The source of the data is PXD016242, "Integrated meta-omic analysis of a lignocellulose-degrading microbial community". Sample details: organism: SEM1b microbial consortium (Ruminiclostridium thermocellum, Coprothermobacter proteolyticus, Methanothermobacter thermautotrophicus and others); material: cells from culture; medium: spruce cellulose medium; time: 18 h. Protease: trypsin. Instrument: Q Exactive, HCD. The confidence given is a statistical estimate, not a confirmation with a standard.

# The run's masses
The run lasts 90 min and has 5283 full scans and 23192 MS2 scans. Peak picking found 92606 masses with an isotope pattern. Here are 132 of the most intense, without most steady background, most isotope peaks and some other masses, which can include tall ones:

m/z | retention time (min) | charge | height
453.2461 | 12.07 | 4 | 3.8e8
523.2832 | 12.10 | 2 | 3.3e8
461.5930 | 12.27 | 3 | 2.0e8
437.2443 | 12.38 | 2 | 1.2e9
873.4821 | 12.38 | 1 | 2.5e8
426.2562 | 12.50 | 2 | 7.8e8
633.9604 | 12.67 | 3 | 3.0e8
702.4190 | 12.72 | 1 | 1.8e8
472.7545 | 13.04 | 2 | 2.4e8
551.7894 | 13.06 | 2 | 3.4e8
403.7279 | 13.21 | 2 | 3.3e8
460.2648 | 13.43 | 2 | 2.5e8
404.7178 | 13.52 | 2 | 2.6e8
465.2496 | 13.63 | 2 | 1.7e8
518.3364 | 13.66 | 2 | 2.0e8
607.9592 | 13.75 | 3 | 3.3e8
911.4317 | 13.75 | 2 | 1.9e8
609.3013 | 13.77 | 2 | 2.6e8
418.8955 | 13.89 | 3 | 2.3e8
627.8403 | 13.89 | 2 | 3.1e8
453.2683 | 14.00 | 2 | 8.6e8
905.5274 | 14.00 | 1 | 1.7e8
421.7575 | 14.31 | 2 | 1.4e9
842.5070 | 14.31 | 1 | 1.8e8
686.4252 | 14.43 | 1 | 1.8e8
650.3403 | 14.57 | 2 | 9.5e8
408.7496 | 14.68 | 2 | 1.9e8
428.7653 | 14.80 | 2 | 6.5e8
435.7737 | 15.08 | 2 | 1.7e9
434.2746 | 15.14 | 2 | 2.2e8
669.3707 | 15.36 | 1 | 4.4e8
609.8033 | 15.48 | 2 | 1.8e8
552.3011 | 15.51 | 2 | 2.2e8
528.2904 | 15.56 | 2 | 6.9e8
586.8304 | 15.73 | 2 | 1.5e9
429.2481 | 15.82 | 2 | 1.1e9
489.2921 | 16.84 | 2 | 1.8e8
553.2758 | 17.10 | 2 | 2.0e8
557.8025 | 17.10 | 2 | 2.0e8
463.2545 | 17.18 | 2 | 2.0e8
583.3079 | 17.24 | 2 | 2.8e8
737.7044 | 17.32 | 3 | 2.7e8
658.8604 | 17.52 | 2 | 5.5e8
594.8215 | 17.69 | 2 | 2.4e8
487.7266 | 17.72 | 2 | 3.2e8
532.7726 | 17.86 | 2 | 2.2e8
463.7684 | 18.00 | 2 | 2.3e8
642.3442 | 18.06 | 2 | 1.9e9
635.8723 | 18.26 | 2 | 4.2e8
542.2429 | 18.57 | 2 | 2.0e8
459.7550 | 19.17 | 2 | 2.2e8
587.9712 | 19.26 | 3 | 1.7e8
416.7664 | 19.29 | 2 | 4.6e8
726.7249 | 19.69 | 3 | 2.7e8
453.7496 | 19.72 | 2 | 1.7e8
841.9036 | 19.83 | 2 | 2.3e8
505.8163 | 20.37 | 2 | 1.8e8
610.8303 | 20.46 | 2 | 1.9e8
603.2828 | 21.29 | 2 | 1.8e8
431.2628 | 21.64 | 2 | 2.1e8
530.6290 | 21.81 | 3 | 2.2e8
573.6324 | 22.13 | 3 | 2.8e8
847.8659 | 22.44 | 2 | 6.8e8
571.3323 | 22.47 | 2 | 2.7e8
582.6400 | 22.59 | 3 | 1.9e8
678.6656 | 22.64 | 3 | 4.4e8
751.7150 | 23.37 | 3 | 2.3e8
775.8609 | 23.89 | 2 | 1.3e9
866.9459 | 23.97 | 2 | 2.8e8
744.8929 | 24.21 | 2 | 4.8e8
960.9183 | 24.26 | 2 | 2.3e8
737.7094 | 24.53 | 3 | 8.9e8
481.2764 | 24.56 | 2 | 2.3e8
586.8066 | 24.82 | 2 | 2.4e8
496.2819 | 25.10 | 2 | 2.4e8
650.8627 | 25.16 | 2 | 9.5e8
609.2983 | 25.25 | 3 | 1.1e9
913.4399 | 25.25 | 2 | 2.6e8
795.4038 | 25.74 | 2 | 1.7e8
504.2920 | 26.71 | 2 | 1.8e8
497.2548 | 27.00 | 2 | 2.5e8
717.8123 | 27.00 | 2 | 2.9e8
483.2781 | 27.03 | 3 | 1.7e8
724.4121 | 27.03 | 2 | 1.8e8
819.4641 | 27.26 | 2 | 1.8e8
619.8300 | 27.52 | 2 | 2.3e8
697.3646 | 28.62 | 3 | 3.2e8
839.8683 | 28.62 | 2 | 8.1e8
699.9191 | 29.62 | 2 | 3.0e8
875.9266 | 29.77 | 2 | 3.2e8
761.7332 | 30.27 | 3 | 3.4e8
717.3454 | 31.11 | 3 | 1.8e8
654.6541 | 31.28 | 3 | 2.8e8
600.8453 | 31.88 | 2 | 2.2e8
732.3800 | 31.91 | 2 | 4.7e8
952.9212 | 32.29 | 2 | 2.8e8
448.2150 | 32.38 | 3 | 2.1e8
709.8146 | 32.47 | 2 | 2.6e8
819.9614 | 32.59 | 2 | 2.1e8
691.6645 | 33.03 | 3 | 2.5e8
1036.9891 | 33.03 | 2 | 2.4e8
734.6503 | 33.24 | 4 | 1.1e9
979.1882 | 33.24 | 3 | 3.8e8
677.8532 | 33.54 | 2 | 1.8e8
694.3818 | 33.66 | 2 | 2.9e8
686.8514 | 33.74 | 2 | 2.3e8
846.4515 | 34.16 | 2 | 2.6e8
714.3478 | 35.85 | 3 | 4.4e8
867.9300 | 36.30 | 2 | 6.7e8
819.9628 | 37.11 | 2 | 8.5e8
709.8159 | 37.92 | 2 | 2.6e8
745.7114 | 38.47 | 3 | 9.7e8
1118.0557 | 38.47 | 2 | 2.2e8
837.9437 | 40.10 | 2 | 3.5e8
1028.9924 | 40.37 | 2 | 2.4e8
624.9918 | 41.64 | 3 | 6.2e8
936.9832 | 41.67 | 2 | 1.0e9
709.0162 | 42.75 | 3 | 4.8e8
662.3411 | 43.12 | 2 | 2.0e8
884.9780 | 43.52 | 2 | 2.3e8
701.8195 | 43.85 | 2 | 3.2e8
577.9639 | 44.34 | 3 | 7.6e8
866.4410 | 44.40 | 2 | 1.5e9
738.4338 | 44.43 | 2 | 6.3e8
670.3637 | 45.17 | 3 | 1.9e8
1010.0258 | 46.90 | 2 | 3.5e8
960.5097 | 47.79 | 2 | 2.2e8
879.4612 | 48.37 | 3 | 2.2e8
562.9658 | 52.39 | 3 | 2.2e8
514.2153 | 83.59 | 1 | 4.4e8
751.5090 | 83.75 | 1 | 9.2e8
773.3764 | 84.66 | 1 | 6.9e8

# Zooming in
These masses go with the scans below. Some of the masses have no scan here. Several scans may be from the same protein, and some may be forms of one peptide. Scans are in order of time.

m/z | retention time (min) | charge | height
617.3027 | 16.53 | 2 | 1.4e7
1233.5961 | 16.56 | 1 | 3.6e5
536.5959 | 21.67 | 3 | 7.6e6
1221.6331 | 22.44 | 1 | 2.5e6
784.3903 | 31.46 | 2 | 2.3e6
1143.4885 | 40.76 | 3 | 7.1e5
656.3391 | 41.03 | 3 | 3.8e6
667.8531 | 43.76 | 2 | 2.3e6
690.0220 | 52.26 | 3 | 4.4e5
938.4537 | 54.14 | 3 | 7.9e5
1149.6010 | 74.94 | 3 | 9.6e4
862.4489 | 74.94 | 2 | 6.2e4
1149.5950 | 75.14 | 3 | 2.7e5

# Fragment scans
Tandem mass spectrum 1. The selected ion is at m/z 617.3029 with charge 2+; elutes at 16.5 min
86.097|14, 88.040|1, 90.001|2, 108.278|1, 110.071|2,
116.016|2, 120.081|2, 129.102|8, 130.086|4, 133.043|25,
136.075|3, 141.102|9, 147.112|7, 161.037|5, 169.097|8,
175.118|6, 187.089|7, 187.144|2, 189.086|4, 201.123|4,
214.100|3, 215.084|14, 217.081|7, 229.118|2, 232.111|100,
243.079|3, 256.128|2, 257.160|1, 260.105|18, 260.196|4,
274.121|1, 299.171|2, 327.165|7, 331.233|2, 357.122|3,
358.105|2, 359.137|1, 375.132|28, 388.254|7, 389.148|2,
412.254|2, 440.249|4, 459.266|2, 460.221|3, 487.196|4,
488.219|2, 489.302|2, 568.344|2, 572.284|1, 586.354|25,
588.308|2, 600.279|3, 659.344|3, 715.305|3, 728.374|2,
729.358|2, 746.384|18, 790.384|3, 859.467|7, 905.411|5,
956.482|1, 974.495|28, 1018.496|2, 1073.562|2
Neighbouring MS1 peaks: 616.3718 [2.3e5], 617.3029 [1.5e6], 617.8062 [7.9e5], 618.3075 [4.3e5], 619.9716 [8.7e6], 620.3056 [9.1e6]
Possible identities:
  C[Carbamidomethyl]VDIC[Carbamidomethyl]PTGALK: near certain
Source protein: Polyferredoxin protein MvhB (mvhB, Q50784, Methanothermobacter thermautotrophicus)
Assignments: 232.11: a2 | 375.13: b3 | 974.50: y9 | 133.04: a1 | 586.35: y6 | 260.11: b2 | 746.38: y7 | 86.10: L/I immonium | 129.10: y1-H2O | 327.17: int(PTGA) | 859.47: y8 | 147.11: y1 | 388.25: y4 | 260.20: y2 | 440.25: int(PTGAL) | 201.12: int(DI-CO) | 130.09: y1-NH3 | 357.12: b3-H2O | 460.22: a4 | 729.36: y7-NH3 | 389.15: int(DIC[Carbamidomethyl]) | 489.30: y5 | 331.23: y3 | 229.12: int(DI) | 1073.56: y10 | 256.13: int(PTG) | 568.34: y6-H2O | 728.37: y7-H2O | 488.22: b4 | 88.04: D immonium | 359.14: int(C[Carbamidomethyl]PT) | 274.12: int(IC[Carbamidomethyl]) | 956.48: y9-H2O

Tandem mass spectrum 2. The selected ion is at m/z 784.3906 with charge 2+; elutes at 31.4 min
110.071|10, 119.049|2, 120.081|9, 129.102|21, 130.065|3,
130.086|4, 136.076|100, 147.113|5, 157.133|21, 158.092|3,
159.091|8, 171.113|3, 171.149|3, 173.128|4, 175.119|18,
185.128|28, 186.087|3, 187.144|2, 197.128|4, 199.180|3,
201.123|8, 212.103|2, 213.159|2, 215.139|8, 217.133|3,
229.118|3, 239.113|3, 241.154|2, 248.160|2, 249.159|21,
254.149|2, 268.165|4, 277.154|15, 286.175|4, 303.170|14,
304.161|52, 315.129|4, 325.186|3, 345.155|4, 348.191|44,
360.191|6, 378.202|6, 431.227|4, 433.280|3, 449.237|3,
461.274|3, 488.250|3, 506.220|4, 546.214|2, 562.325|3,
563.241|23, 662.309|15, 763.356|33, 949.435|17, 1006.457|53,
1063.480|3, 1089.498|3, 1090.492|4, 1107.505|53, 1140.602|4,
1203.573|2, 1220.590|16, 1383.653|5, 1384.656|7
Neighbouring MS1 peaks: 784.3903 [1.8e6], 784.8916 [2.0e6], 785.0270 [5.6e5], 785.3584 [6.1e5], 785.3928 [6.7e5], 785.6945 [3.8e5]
Possible identities:
  ALYLTGWTVGSDER: near certain
Source protein: DUF4015 domain-containing protein (Cthe_0052, A3DBG4, Acetivibrio thermocellus)
Assignments: 136.08: Y immonium | 1107.51: y10 | 1006.46: y9 | 304.16: y2 | 348.19: b3 | 763.36: y7 | 185.13: b2 | 563.24: y5 | 249.16: int(LY-CO) | 157.13: a2 | 175.12: y1 | 949.44: y8 | 1220.59: y11 | 277.15: int(LY) | 662.31: y6 | 159.09: W immonium | 215.14: int(LT) | 201.12: int(TV) | 1384.66: y12 M+1 | 360.19: int(YLT-H2O) | 378.20: int(YLT) | 1383.65: y12 | 173.13: int(TV-CO) | 197.13: int(LT-H2O) | 345.16: int(TGW) | 506.22: y4 | 433.28: a4 | 461.27: b4 | 158.09: y1-NH3 | 1089.50: y10-H2O | 562.33: b5 | 187.14: int(LT-CO) | 546.21: y5-NH3

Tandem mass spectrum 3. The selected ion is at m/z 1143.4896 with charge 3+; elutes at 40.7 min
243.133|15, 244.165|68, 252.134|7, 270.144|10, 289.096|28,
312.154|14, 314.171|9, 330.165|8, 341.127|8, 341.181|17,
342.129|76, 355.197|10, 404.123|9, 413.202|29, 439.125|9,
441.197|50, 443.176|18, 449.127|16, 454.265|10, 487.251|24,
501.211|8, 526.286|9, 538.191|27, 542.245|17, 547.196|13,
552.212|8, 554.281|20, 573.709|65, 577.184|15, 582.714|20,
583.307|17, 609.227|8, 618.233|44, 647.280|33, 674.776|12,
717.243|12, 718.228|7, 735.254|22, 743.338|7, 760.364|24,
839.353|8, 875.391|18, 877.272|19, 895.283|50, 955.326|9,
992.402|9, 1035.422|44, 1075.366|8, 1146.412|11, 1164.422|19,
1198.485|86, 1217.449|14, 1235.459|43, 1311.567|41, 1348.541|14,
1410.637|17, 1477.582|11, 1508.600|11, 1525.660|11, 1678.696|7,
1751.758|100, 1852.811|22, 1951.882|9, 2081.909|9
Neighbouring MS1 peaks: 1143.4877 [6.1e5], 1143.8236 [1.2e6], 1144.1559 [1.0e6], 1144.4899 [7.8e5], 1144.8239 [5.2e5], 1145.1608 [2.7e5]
Possible identities:
  C[Carbamidomethyl]GAC[Carbamidomethyl]QGTC[Carbamidomethyl]PTAAIEVTPEDVIYC[Carbamidomethyl]DIC[Carbamidomethyl]GGEPK: near certain
Source protein: Polyferredoxin protein MvhB (mvhB, Q50784, Methanothermobacter thermautotrophicus)
Assignments: 1751.76: y15 | 1198.49: y10 | 342.13: int(PED) | 244.17: y2 | 441.20: int(PEDV) | 895.28: b8 | 1035.42: y9 | 1235.46: b12 | 1311.57: y11 | 647.28: y6 | 413.20: y4-NH3 | 289.10: b3 | 760.36: y7 | 487.25: y5 | 1852.81: y16 | 735.25: b7 | 554.28: int(PEDVI) | 877.27: b8-H2O | 1164.42: b11 | 443.18: int(TPED) | 875.39: y8 | 341.18: int(PTAA) | 583.31: int(PTAAIE) | 1410.64: y12 | 449.13: b4 | 243.13: int(IE) | 577.18: b5 | 1348.54: b13 | 1217.45: b12-H2O | 312.15: int(EVT-H2O) | 717.24: b7-H2O | 1146.41: b11-H2O | 1477.58: b14 | 1525.66: y13 | 454.27: int(PTAAI) | 270.14: int(PTA) | 355.20: y3-H2O | 1951.88: y17 | 314.17: int(AIE) | 439.13: int(YC[Carbamidomethyl]D) | 404.12: int(C[Carbamidomethyl]GGE) | 1075.37: b10-H2O | 330.17: int(EVT) | 552.21: int(IYC[Carbamidomethyl]D) | 743.34: y7-NH3 | 252.13: int(PTA-H2O) | 718.23: b7-NH3

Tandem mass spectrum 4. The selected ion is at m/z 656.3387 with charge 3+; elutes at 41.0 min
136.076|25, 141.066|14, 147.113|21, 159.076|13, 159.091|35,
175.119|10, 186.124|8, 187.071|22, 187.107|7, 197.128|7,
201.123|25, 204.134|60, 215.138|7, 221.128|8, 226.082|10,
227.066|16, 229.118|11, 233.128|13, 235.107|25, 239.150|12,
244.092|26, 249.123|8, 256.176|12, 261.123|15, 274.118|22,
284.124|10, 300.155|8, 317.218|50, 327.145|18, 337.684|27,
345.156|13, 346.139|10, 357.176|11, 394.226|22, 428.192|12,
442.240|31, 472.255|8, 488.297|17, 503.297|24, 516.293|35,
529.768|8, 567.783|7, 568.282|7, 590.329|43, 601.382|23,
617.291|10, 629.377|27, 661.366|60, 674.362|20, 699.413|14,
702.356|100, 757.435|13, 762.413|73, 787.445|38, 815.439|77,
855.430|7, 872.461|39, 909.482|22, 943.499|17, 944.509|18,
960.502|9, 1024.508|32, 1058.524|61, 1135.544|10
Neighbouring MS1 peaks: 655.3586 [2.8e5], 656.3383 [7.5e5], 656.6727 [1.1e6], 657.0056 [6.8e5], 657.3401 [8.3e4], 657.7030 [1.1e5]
Possible identities:
  ADVRPYIQDFTASWLGK: near certain
Source protein: DUF4015 domain-containing protein (Cthe_0052, A3DBG4, Acetivibrio thermocellus)
Assignments: 702.36: b6 | 815.44: b7 | 762.41: y7 | 1058.52: b9 | 204.13: y2 | 661.37: y6 | 317.22: y3 | 590.33: y5 | 787.45: a7 | 516.29: int(VRPY) | 159.09: W immonium | 1024.51: y9 | 442.24: b4 | 244.09: int(QD) | 136.08: Y immonium | 503.30: y4 | 274.12: int(SW) | 909.48: y8 | 187.07: b2 | 147.11: y1 | 674.36: a6 | 944.51: b8 M+1 | 327.15: int(ASW-H2O) | 943.50: b8 | 261.12: int(PY) | 233.13: int(PY-CO) | 159.08: a2 | 345.16: int(ASW) | 256.18: int(VR) | 357.18: int(IQD) | 617.29: int(PYIQD) | 1135.54: y10-NH3 | 472.26: b8^2 | 249.12: int(FT) | 186.12: y2-H2O | 221.13: int(FT-CO) | 529.77: b9^2 | 187.11: y2-NH3 | 568.28: y10-H2O^2 M+1 | 567.78: y10-H2O^2

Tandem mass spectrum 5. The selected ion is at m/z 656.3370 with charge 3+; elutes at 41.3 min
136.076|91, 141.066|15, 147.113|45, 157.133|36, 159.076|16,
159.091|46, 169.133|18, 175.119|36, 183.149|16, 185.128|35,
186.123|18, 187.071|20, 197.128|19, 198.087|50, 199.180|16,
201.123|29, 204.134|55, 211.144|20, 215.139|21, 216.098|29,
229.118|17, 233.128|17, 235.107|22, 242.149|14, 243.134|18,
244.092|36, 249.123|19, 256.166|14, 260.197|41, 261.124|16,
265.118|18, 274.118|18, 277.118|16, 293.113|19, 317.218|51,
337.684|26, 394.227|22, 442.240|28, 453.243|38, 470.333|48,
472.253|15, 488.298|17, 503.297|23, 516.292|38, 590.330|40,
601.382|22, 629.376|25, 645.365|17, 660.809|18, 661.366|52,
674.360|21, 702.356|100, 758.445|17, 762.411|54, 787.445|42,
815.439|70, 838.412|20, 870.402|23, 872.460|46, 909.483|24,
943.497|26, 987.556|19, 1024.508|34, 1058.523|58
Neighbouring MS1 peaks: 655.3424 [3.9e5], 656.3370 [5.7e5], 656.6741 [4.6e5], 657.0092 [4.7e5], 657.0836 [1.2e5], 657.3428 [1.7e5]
The same precursor as scan 4 and at about the same time. Recurring here: that scan's y2, y3, y4, y5, y6, y7, y8 and y9.
Possible identities:
  ADVRPYIQDFTASWLGK: near certain
Source protein: DUF4015 domain-containing protein (Cthe_0052, A3DBG4, Acetivibrio thermocellus)
Assignments: 702.36: b6 | 136.08: Y immonium | 815.44: b7 | 1058.52: b9 | 204.13: y2 | 762.41: y7 | 661.37: y6 | 317.22: y3 | 159.09: W immonium | 147.11: y1 | 787.45: a7 | 590.33: y5 | 516.29: int(VRPY) | 244.09: int(QD) | 1024.51: y9 | 216.10: int(QD-CO) | 442.24: b4 | 943.50: b8 | 909.48: y8 | 503.30: y4 | 674.36: a6 | 187.07: b2 | 249.12: int(FT) | 186.12: y2-H2O | 274.12: int(SW) | 233.13: int(PY-CO) | 159.08: a2 | 261.12: int(PY) | 472.25: b8^2 | 242.15: int(IQ)

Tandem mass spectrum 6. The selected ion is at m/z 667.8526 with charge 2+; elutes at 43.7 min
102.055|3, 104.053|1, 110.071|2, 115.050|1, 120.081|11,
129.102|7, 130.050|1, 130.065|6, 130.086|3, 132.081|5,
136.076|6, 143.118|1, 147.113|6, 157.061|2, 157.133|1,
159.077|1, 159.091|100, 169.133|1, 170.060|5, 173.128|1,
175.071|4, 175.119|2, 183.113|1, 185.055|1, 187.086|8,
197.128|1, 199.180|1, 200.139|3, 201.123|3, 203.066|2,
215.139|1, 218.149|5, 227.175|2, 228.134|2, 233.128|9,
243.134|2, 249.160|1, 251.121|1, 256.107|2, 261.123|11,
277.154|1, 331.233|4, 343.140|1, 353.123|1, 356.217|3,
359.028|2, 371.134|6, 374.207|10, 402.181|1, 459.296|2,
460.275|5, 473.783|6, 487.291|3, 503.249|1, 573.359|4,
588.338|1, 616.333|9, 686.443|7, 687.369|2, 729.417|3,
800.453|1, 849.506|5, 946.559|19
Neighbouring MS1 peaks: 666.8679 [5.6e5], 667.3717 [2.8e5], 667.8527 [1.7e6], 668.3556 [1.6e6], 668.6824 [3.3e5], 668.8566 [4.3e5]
Possible identities:
  DSWPYLIEIAK: near certain
Source protein: DUF4015 domain-containing protein (Cthe_0052, A3DBG4, Acetivibrio thermocellus)
Assignments: 159.09: W immonium | 946.56: y8 | 261.12: int(PY) | 374.21: int(PYL) | 233.13: int(PY-CO) | 616.33: int(PYLIE) | 129.10: y1-H2O | 686.44: y6 | 473.78: y8^2 | 147.11: y1 | 371.13: b3-H2O | 136.08: Y immonium | 849.51: y7 | 218.15: y2 | 460.28: y4 | 573.36: y5 | 175.07: a2 | 331.23: y3 | 130.09: y1-NH3 | 356.22: int(LIE) | 729.42: int(PYLIEI) | 201.12: y2-NH3 | 200.14: y2-H2O | 487.29: int(PYLI) | 102.06: E immonium | 243.13: int(IE) | 203.07: b2 | 227.18: int(LI) | 199.18: int(LI-CO) | 215.14: int(IE-CO) | 185.06: b2-H2O | 249.16: int(YL-CO) | 277.15: int(YL)

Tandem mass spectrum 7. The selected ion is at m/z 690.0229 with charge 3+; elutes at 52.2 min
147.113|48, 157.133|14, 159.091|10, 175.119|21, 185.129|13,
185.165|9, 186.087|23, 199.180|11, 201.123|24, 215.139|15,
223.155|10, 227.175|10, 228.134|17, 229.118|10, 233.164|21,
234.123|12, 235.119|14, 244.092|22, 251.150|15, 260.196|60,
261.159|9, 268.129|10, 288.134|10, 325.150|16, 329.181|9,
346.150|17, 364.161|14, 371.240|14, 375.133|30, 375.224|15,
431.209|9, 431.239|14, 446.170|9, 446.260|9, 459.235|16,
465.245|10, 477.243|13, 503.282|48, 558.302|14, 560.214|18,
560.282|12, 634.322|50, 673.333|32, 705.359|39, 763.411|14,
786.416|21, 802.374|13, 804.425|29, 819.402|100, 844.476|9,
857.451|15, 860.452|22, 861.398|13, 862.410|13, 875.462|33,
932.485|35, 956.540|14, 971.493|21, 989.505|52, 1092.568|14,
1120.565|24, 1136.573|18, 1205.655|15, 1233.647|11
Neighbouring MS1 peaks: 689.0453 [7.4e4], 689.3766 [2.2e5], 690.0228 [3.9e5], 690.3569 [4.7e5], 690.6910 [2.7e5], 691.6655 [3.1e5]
Possible identities:
  EPHIVDLANFLNAMGADIK: near certain
Source protein: UDP-N-acetylglucosamine 1-carboxyvinyltransferase (murA3, L7VTM8, Thermoclostridium stercorarium)
Assignments: 819.40: y8 | 260.20: y2 | 989.51: b9 | 634.32: y6 | 503.28: y5 | 147.11: y1 | 705.36: y7 | 932.49: y9 | 875.46: b8 | 673.33: b6-H2O | 375.13: int(MGAD) | 804.43: b7 | 201.12: int(DL-CO) | 186.09: int(AN) | 244.09: int(GAD) | 971.49: b9-H2O | 233.16: int(FL-CO) | 786.42: b7-H2O | 1136.57: b10 | 346.15: b3-H2O | 228.13: int(LN) | 459.24: b4-H2O | 857.45: b8-H2O | 375.22: y3 | 251.15: int(HI) | 235.12: int(PH) | 558.30: b5-H2O | 157.13: int(LA-CO) | 364.16: b3 | 802.37: y8-NH3 | 477.24: b4 | 185.13: int(LA) | 560.28: b10-NH3^2 | 223.16: int(HI-CO) | 229.12: int(DL) | 465.25: int(HIVD) | 261.16: int(FL) | 446.26: y4

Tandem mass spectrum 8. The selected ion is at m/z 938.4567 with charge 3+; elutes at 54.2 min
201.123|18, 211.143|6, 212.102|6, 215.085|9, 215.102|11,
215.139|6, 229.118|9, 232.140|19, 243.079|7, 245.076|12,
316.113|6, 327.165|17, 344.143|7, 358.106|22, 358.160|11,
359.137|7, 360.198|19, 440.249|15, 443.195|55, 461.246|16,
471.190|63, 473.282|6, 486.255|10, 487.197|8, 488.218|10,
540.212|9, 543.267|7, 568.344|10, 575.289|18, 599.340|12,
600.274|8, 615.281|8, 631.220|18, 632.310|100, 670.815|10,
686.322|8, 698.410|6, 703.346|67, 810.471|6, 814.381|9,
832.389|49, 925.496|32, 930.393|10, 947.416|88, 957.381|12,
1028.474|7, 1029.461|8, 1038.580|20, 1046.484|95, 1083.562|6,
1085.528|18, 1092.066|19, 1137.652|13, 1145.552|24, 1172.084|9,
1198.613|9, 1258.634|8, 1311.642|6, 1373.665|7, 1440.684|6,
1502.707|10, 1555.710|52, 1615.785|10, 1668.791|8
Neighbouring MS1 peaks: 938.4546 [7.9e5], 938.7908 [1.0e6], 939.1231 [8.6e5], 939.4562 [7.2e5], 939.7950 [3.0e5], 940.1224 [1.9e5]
Possible identities:
  C[Pyro-carbamidomethyl]VDIC[Carbamidomethyl]PTGALKLEDLVVDEAGNTQGR: likely
Source protein: Polyferredoxin protein MvhB (mvhB, Q50784, Methanothermobacter thermautotrophicus), if the peptide is right
Assignments: 632.31: y6 | 1046.48: y10 | 947.42: y9 | 703.35: y7 | 471.19: b4 | 443.20: a4 | 1555.71: b14 | 832.39: y8 | 1145.55: y11 | 358.11: b3 | 360.20: y3 | 1092.07: y21^2 | 232.14: y2 | 631.22: b5 | 575.29: y5 | 201.12: int(DI-CO) | 327.17: int(PTGA) | 461.25: y4 | 440.25: int(PTGAL) | 245.08: int(ED) | 957.38: b9 | 215.10: int(VD) | 358.16: int(LED) | 568.34: int(PTGALK) | 1615.79: y15 | 1502.71: y14 | 930.39: y9-NH3 | 486.26: int(KLED) | 488.22: int(VDIC[Carbamidomethyl]) | 229.12: int(DI) | 215.09: a2 | 814.38: y8-H2O | 1172.08: y22^2 | 1029.46: y10-NH3 | 1258.63: y12 | 615.28: y6-NH3 | 686.32: y7-NH3 | 1668.79: b15 | 243.08: b2 | 1028.47: y10-H2O | 344.14: int(VDE) | 1373.67: y13 | 359.14: int(C[Carbamidomethyl]PT) | 1311.64: b12 | 1083.56: y21-NH3^2 | 1440.68: b13 | 316.11: int(DEA)

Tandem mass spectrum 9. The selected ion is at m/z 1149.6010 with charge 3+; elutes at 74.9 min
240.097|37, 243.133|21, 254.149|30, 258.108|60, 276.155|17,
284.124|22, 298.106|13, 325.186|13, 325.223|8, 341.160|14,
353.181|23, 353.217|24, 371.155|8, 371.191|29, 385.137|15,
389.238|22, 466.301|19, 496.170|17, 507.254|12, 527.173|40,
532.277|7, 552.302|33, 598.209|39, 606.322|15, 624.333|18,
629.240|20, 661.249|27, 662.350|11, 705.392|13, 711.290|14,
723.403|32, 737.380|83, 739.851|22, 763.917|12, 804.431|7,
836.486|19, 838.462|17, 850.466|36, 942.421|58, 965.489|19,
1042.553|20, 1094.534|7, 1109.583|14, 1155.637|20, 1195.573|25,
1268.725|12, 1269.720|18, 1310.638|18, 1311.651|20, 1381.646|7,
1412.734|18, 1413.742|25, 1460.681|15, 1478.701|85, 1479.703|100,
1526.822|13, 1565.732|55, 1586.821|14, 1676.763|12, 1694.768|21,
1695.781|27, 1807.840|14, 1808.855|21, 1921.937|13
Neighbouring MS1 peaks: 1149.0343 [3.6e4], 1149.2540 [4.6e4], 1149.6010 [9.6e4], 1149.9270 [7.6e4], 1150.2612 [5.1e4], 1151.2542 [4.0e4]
Possible identities:
  EQLPGVVLSADVFGIILESPADTEDIGQYLEK selected as M+1: near certain
Source protein: DUF4015 domain-containing protein (Cthe_0052, A3DBG4, Acetivibrio thermocellus)
Assignments: 1479.70: y13 M+1 | 1478.70: y13 | 737.38: y6 | 258.11: b2 | 1565.73: y14 | 240.10: b2-H2O | 850.47: y7 | 552.30: y4 | 723.40: b7 | 254.15: int(PGV) | 371.19: b3 | 1695.78: y15 M+1 | 1413.74: b14 M+1 | 1195.57: y10 | 353.22: int(PGVV) | 353.18: b3-H2O | 284.12: int(PAD) | 389.24: y3 | 739.85: y13^2 | 243.13: int(LE) | 1808.86: y16 M+1 | 1694.77: y15 | 629.24: int(PADTED) | 466.30: int(PGVVL) | 836.49: b8 | 965.49: y8 | 1412.73: b14 | 624.33: b6 | 276.16: y2 | 1460.68: y13-H2O | 606.32: b6-H2O | 1807.84: y16 | 1109.58: b11 | 705.39: b7-H2O | 1676.76: y15-H2O | 507.25: b5-H2O | 662.35: y5-H2O | 371.16: int(SPAD) | 1094.53: y9 | 1381.65: y12

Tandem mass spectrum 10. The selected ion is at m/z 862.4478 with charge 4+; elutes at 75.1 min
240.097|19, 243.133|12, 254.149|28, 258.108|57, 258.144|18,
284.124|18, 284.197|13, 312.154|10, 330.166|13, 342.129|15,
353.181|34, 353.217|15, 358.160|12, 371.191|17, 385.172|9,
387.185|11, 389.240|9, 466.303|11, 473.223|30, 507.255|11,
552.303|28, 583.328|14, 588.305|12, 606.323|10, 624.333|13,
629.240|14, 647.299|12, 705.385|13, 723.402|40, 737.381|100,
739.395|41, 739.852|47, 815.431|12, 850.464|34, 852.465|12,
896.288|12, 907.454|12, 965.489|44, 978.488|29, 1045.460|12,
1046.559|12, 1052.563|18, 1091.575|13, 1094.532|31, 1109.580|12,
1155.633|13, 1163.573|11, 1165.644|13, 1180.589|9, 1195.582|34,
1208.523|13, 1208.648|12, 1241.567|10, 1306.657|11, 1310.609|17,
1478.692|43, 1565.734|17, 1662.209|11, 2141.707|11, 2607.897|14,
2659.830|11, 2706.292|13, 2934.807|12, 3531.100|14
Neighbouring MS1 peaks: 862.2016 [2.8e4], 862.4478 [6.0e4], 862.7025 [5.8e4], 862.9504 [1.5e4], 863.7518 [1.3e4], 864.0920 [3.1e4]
Possible identities:
  EQLPGVVLSADVFGIILESPADTEDIGQYLEK selected as M+1: near certain
Source protein: DUF4015 domain-containing protein (Cthe_0052, A3DBG4, Acetivibrio thermocellus)
Assignments: 737.38: y6 | 258.11: b2 | 739.85: y13^2 | 965.49: y8 | 1478.69: y13 | 723.40: b7 | 353.18: b3-H2O | 1195.58: y10 | 850.46: y7 | 1094.53: y9 | 552.30: y4 | 254.15: int(PGV) | 240.10: b2-H2O | 284.12: int(PAD) | 258.14: y2-H2O | 1565.73: y14 | 1310.61: y11 | 371.19: b3 | 353.22: int(PGVV) | 629.24: int(PADTED) | 705.39: b7-H2O | 284.20: int(GII) | 1091.58: b11-H2O | 330.17: int(LES) | 624.33: b6 | 647.30: y11-NH3^2 | 243.13: int(LE) | 1208.65: b12 | 1109.58: b11 | 358.16: int(EDI) | 466.30: int(PGVVL) | 507.26: b5-H2O | 387.19: int(LSAD) | 606.32: b6-H2O | 312.15: int(LES-H2O) | 385.17: int(ESPA) | 389.24: y3

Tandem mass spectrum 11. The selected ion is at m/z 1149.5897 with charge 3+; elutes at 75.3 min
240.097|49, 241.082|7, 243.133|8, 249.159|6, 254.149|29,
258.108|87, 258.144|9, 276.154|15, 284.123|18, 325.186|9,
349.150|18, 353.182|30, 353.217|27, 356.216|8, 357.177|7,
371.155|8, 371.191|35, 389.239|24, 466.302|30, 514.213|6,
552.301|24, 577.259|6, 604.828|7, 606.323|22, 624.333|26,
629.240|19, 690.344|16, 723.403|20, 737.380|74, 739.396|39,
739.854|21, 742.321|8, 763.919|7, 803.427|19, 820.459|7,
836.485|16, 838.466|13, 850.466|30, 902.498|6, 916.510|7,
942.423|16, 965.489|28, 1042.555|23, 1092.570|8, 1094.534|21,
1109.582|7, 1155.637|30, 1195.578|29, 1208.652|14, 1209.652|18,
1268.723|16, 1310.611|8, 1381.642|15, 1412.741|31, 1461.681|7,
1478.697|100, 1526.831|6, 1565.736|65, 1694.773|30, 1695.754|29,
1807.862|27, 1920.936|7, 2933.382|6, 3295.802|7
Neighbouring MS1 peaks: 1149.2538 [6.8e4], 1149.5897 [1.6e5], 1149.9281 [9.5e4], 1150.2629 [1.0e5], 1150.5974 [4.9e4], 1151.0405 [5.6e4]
Possible identities:
  EQLPGVVLSADVFGIILESPADTEDIGQYLEK selected as M+1: near certain
Source protein: DUF4015 domain-containing protein (Cthe_0052, A3DBG4, Acetivibrio thermocellus)
Assignments: 1478.70: y13 | 258.11: b2 | 737.38: y6 | 1565.74: y14 | 240.10: b2-H2O | 371.19: b3 | 1412.74: b14 | 1694.77: y15 | 466.30: int(PGVVL) | 850.47: y7 | 353.18: b3-H2O | 254.15: int(PGV) | 1195.58: y10 | 965.49: y8 | 1807.86: y16 | 353.22: int(PGVV) | 624.33: b6 | 389.24: y3 | 552.30: y4 | 606.32: b6-H2O | 1094.53: y9 | 739.85: y13^2 | 723.40: b7 | 629.24: int(PADTED) | 1209.65: b12 M+1 | 349.15: int(GQY) | 284.12: int(PAD) | 836.49: b8 | 1381.64: y12 | 276.15: y2 | 1208.65: b12 | 258.14: y2-H2O | 243.13: int(LE) | 1310.61: y11 | 371.16: int(SPAD) | 356.22: int(ILE) | 1461.68: y13-NH3 | 1920.94: y17 | 241.08: b2-NH3 | 1109.58: b11 | 514.21: int(PADTE)

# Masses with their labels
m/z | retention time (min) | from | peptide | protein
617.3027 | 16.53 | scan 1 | C[Carbamidomethyl]VDIC[Carbamidomethyl]PTGALK | mvhB
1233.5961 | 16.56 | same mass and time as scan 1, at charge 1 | C[Carbamidomethyl]VDIC[Carbamidomethyl]PTGALK | mvhB
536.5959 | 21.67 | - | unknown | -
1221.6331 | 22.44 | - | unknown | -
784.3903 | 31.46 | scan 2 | ALYLTGWTVGSDER | DUF4015 domain-containing protein (A3DBG4)
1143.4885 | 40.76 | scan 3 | C[Carbamidomethyl]GAC[Carbamidomethyl]QGTC[Carbamidomethyl]PTAAIEVTPEDVIYC[Carbamidomethyl]DIC[Carbamidomethyl]GGEPK | mvhB
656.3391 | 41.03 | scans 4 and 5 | ADVRPYIQDFTASWLGK | DUF4015 domain-containing protein (A3DBG4)
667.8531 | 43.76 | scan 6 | DSWPYLIEIAK | DUF4015 domain-containing protein (A3DBG4)
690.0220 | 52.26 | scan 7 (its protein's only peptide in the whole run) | EPHIVDLANFLNAMGADIK | murA3 (rests on one peptide)
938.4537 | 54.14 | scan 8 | C[Pyro-carbamidomethyl]VDIC[Carbamidomethyl]PTGALKLEDLVVDEAGNTQGR (uncertain) | mvhB, if the peptide is right
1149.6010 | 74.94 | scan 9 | EQLPGVVLSADVFGIILESPADTEDIGQYLEK selected as M+1 | DUF4015 domain-containing protein (A3DBG4)
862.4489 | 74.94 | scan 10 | EQLPGVVLSADVFGIILESPADTEDIGQYLEK selected as M+1 | DUF4015 domain-containing protein (A3DBG4)
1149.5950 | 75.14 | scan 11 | EQLPGVVLSADVFGIILESPADTEDIGQYLEK selected as M+1 | DUF4015 domain-containing protein (A3DBG4)

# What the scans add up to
- Scans 1 and 3: 2 peptides of Polyferredoxin protein MvhB (mvhB, Q50784, Methanothermobacter thermautotrophicus). These scans cover residues 12-53 of its 412 residues. Scan 8 may belong here too.
- Scans 2, 4, 5, 6, 9, 10 and 11: 4 peptides of DUF4015 domain-containing protein (Cthe_0052, A3DBG4, Acetivibrio thermocellus). These scans cover residues 94-107, 213-223, 271-302 and 360-376 of its 419 residues.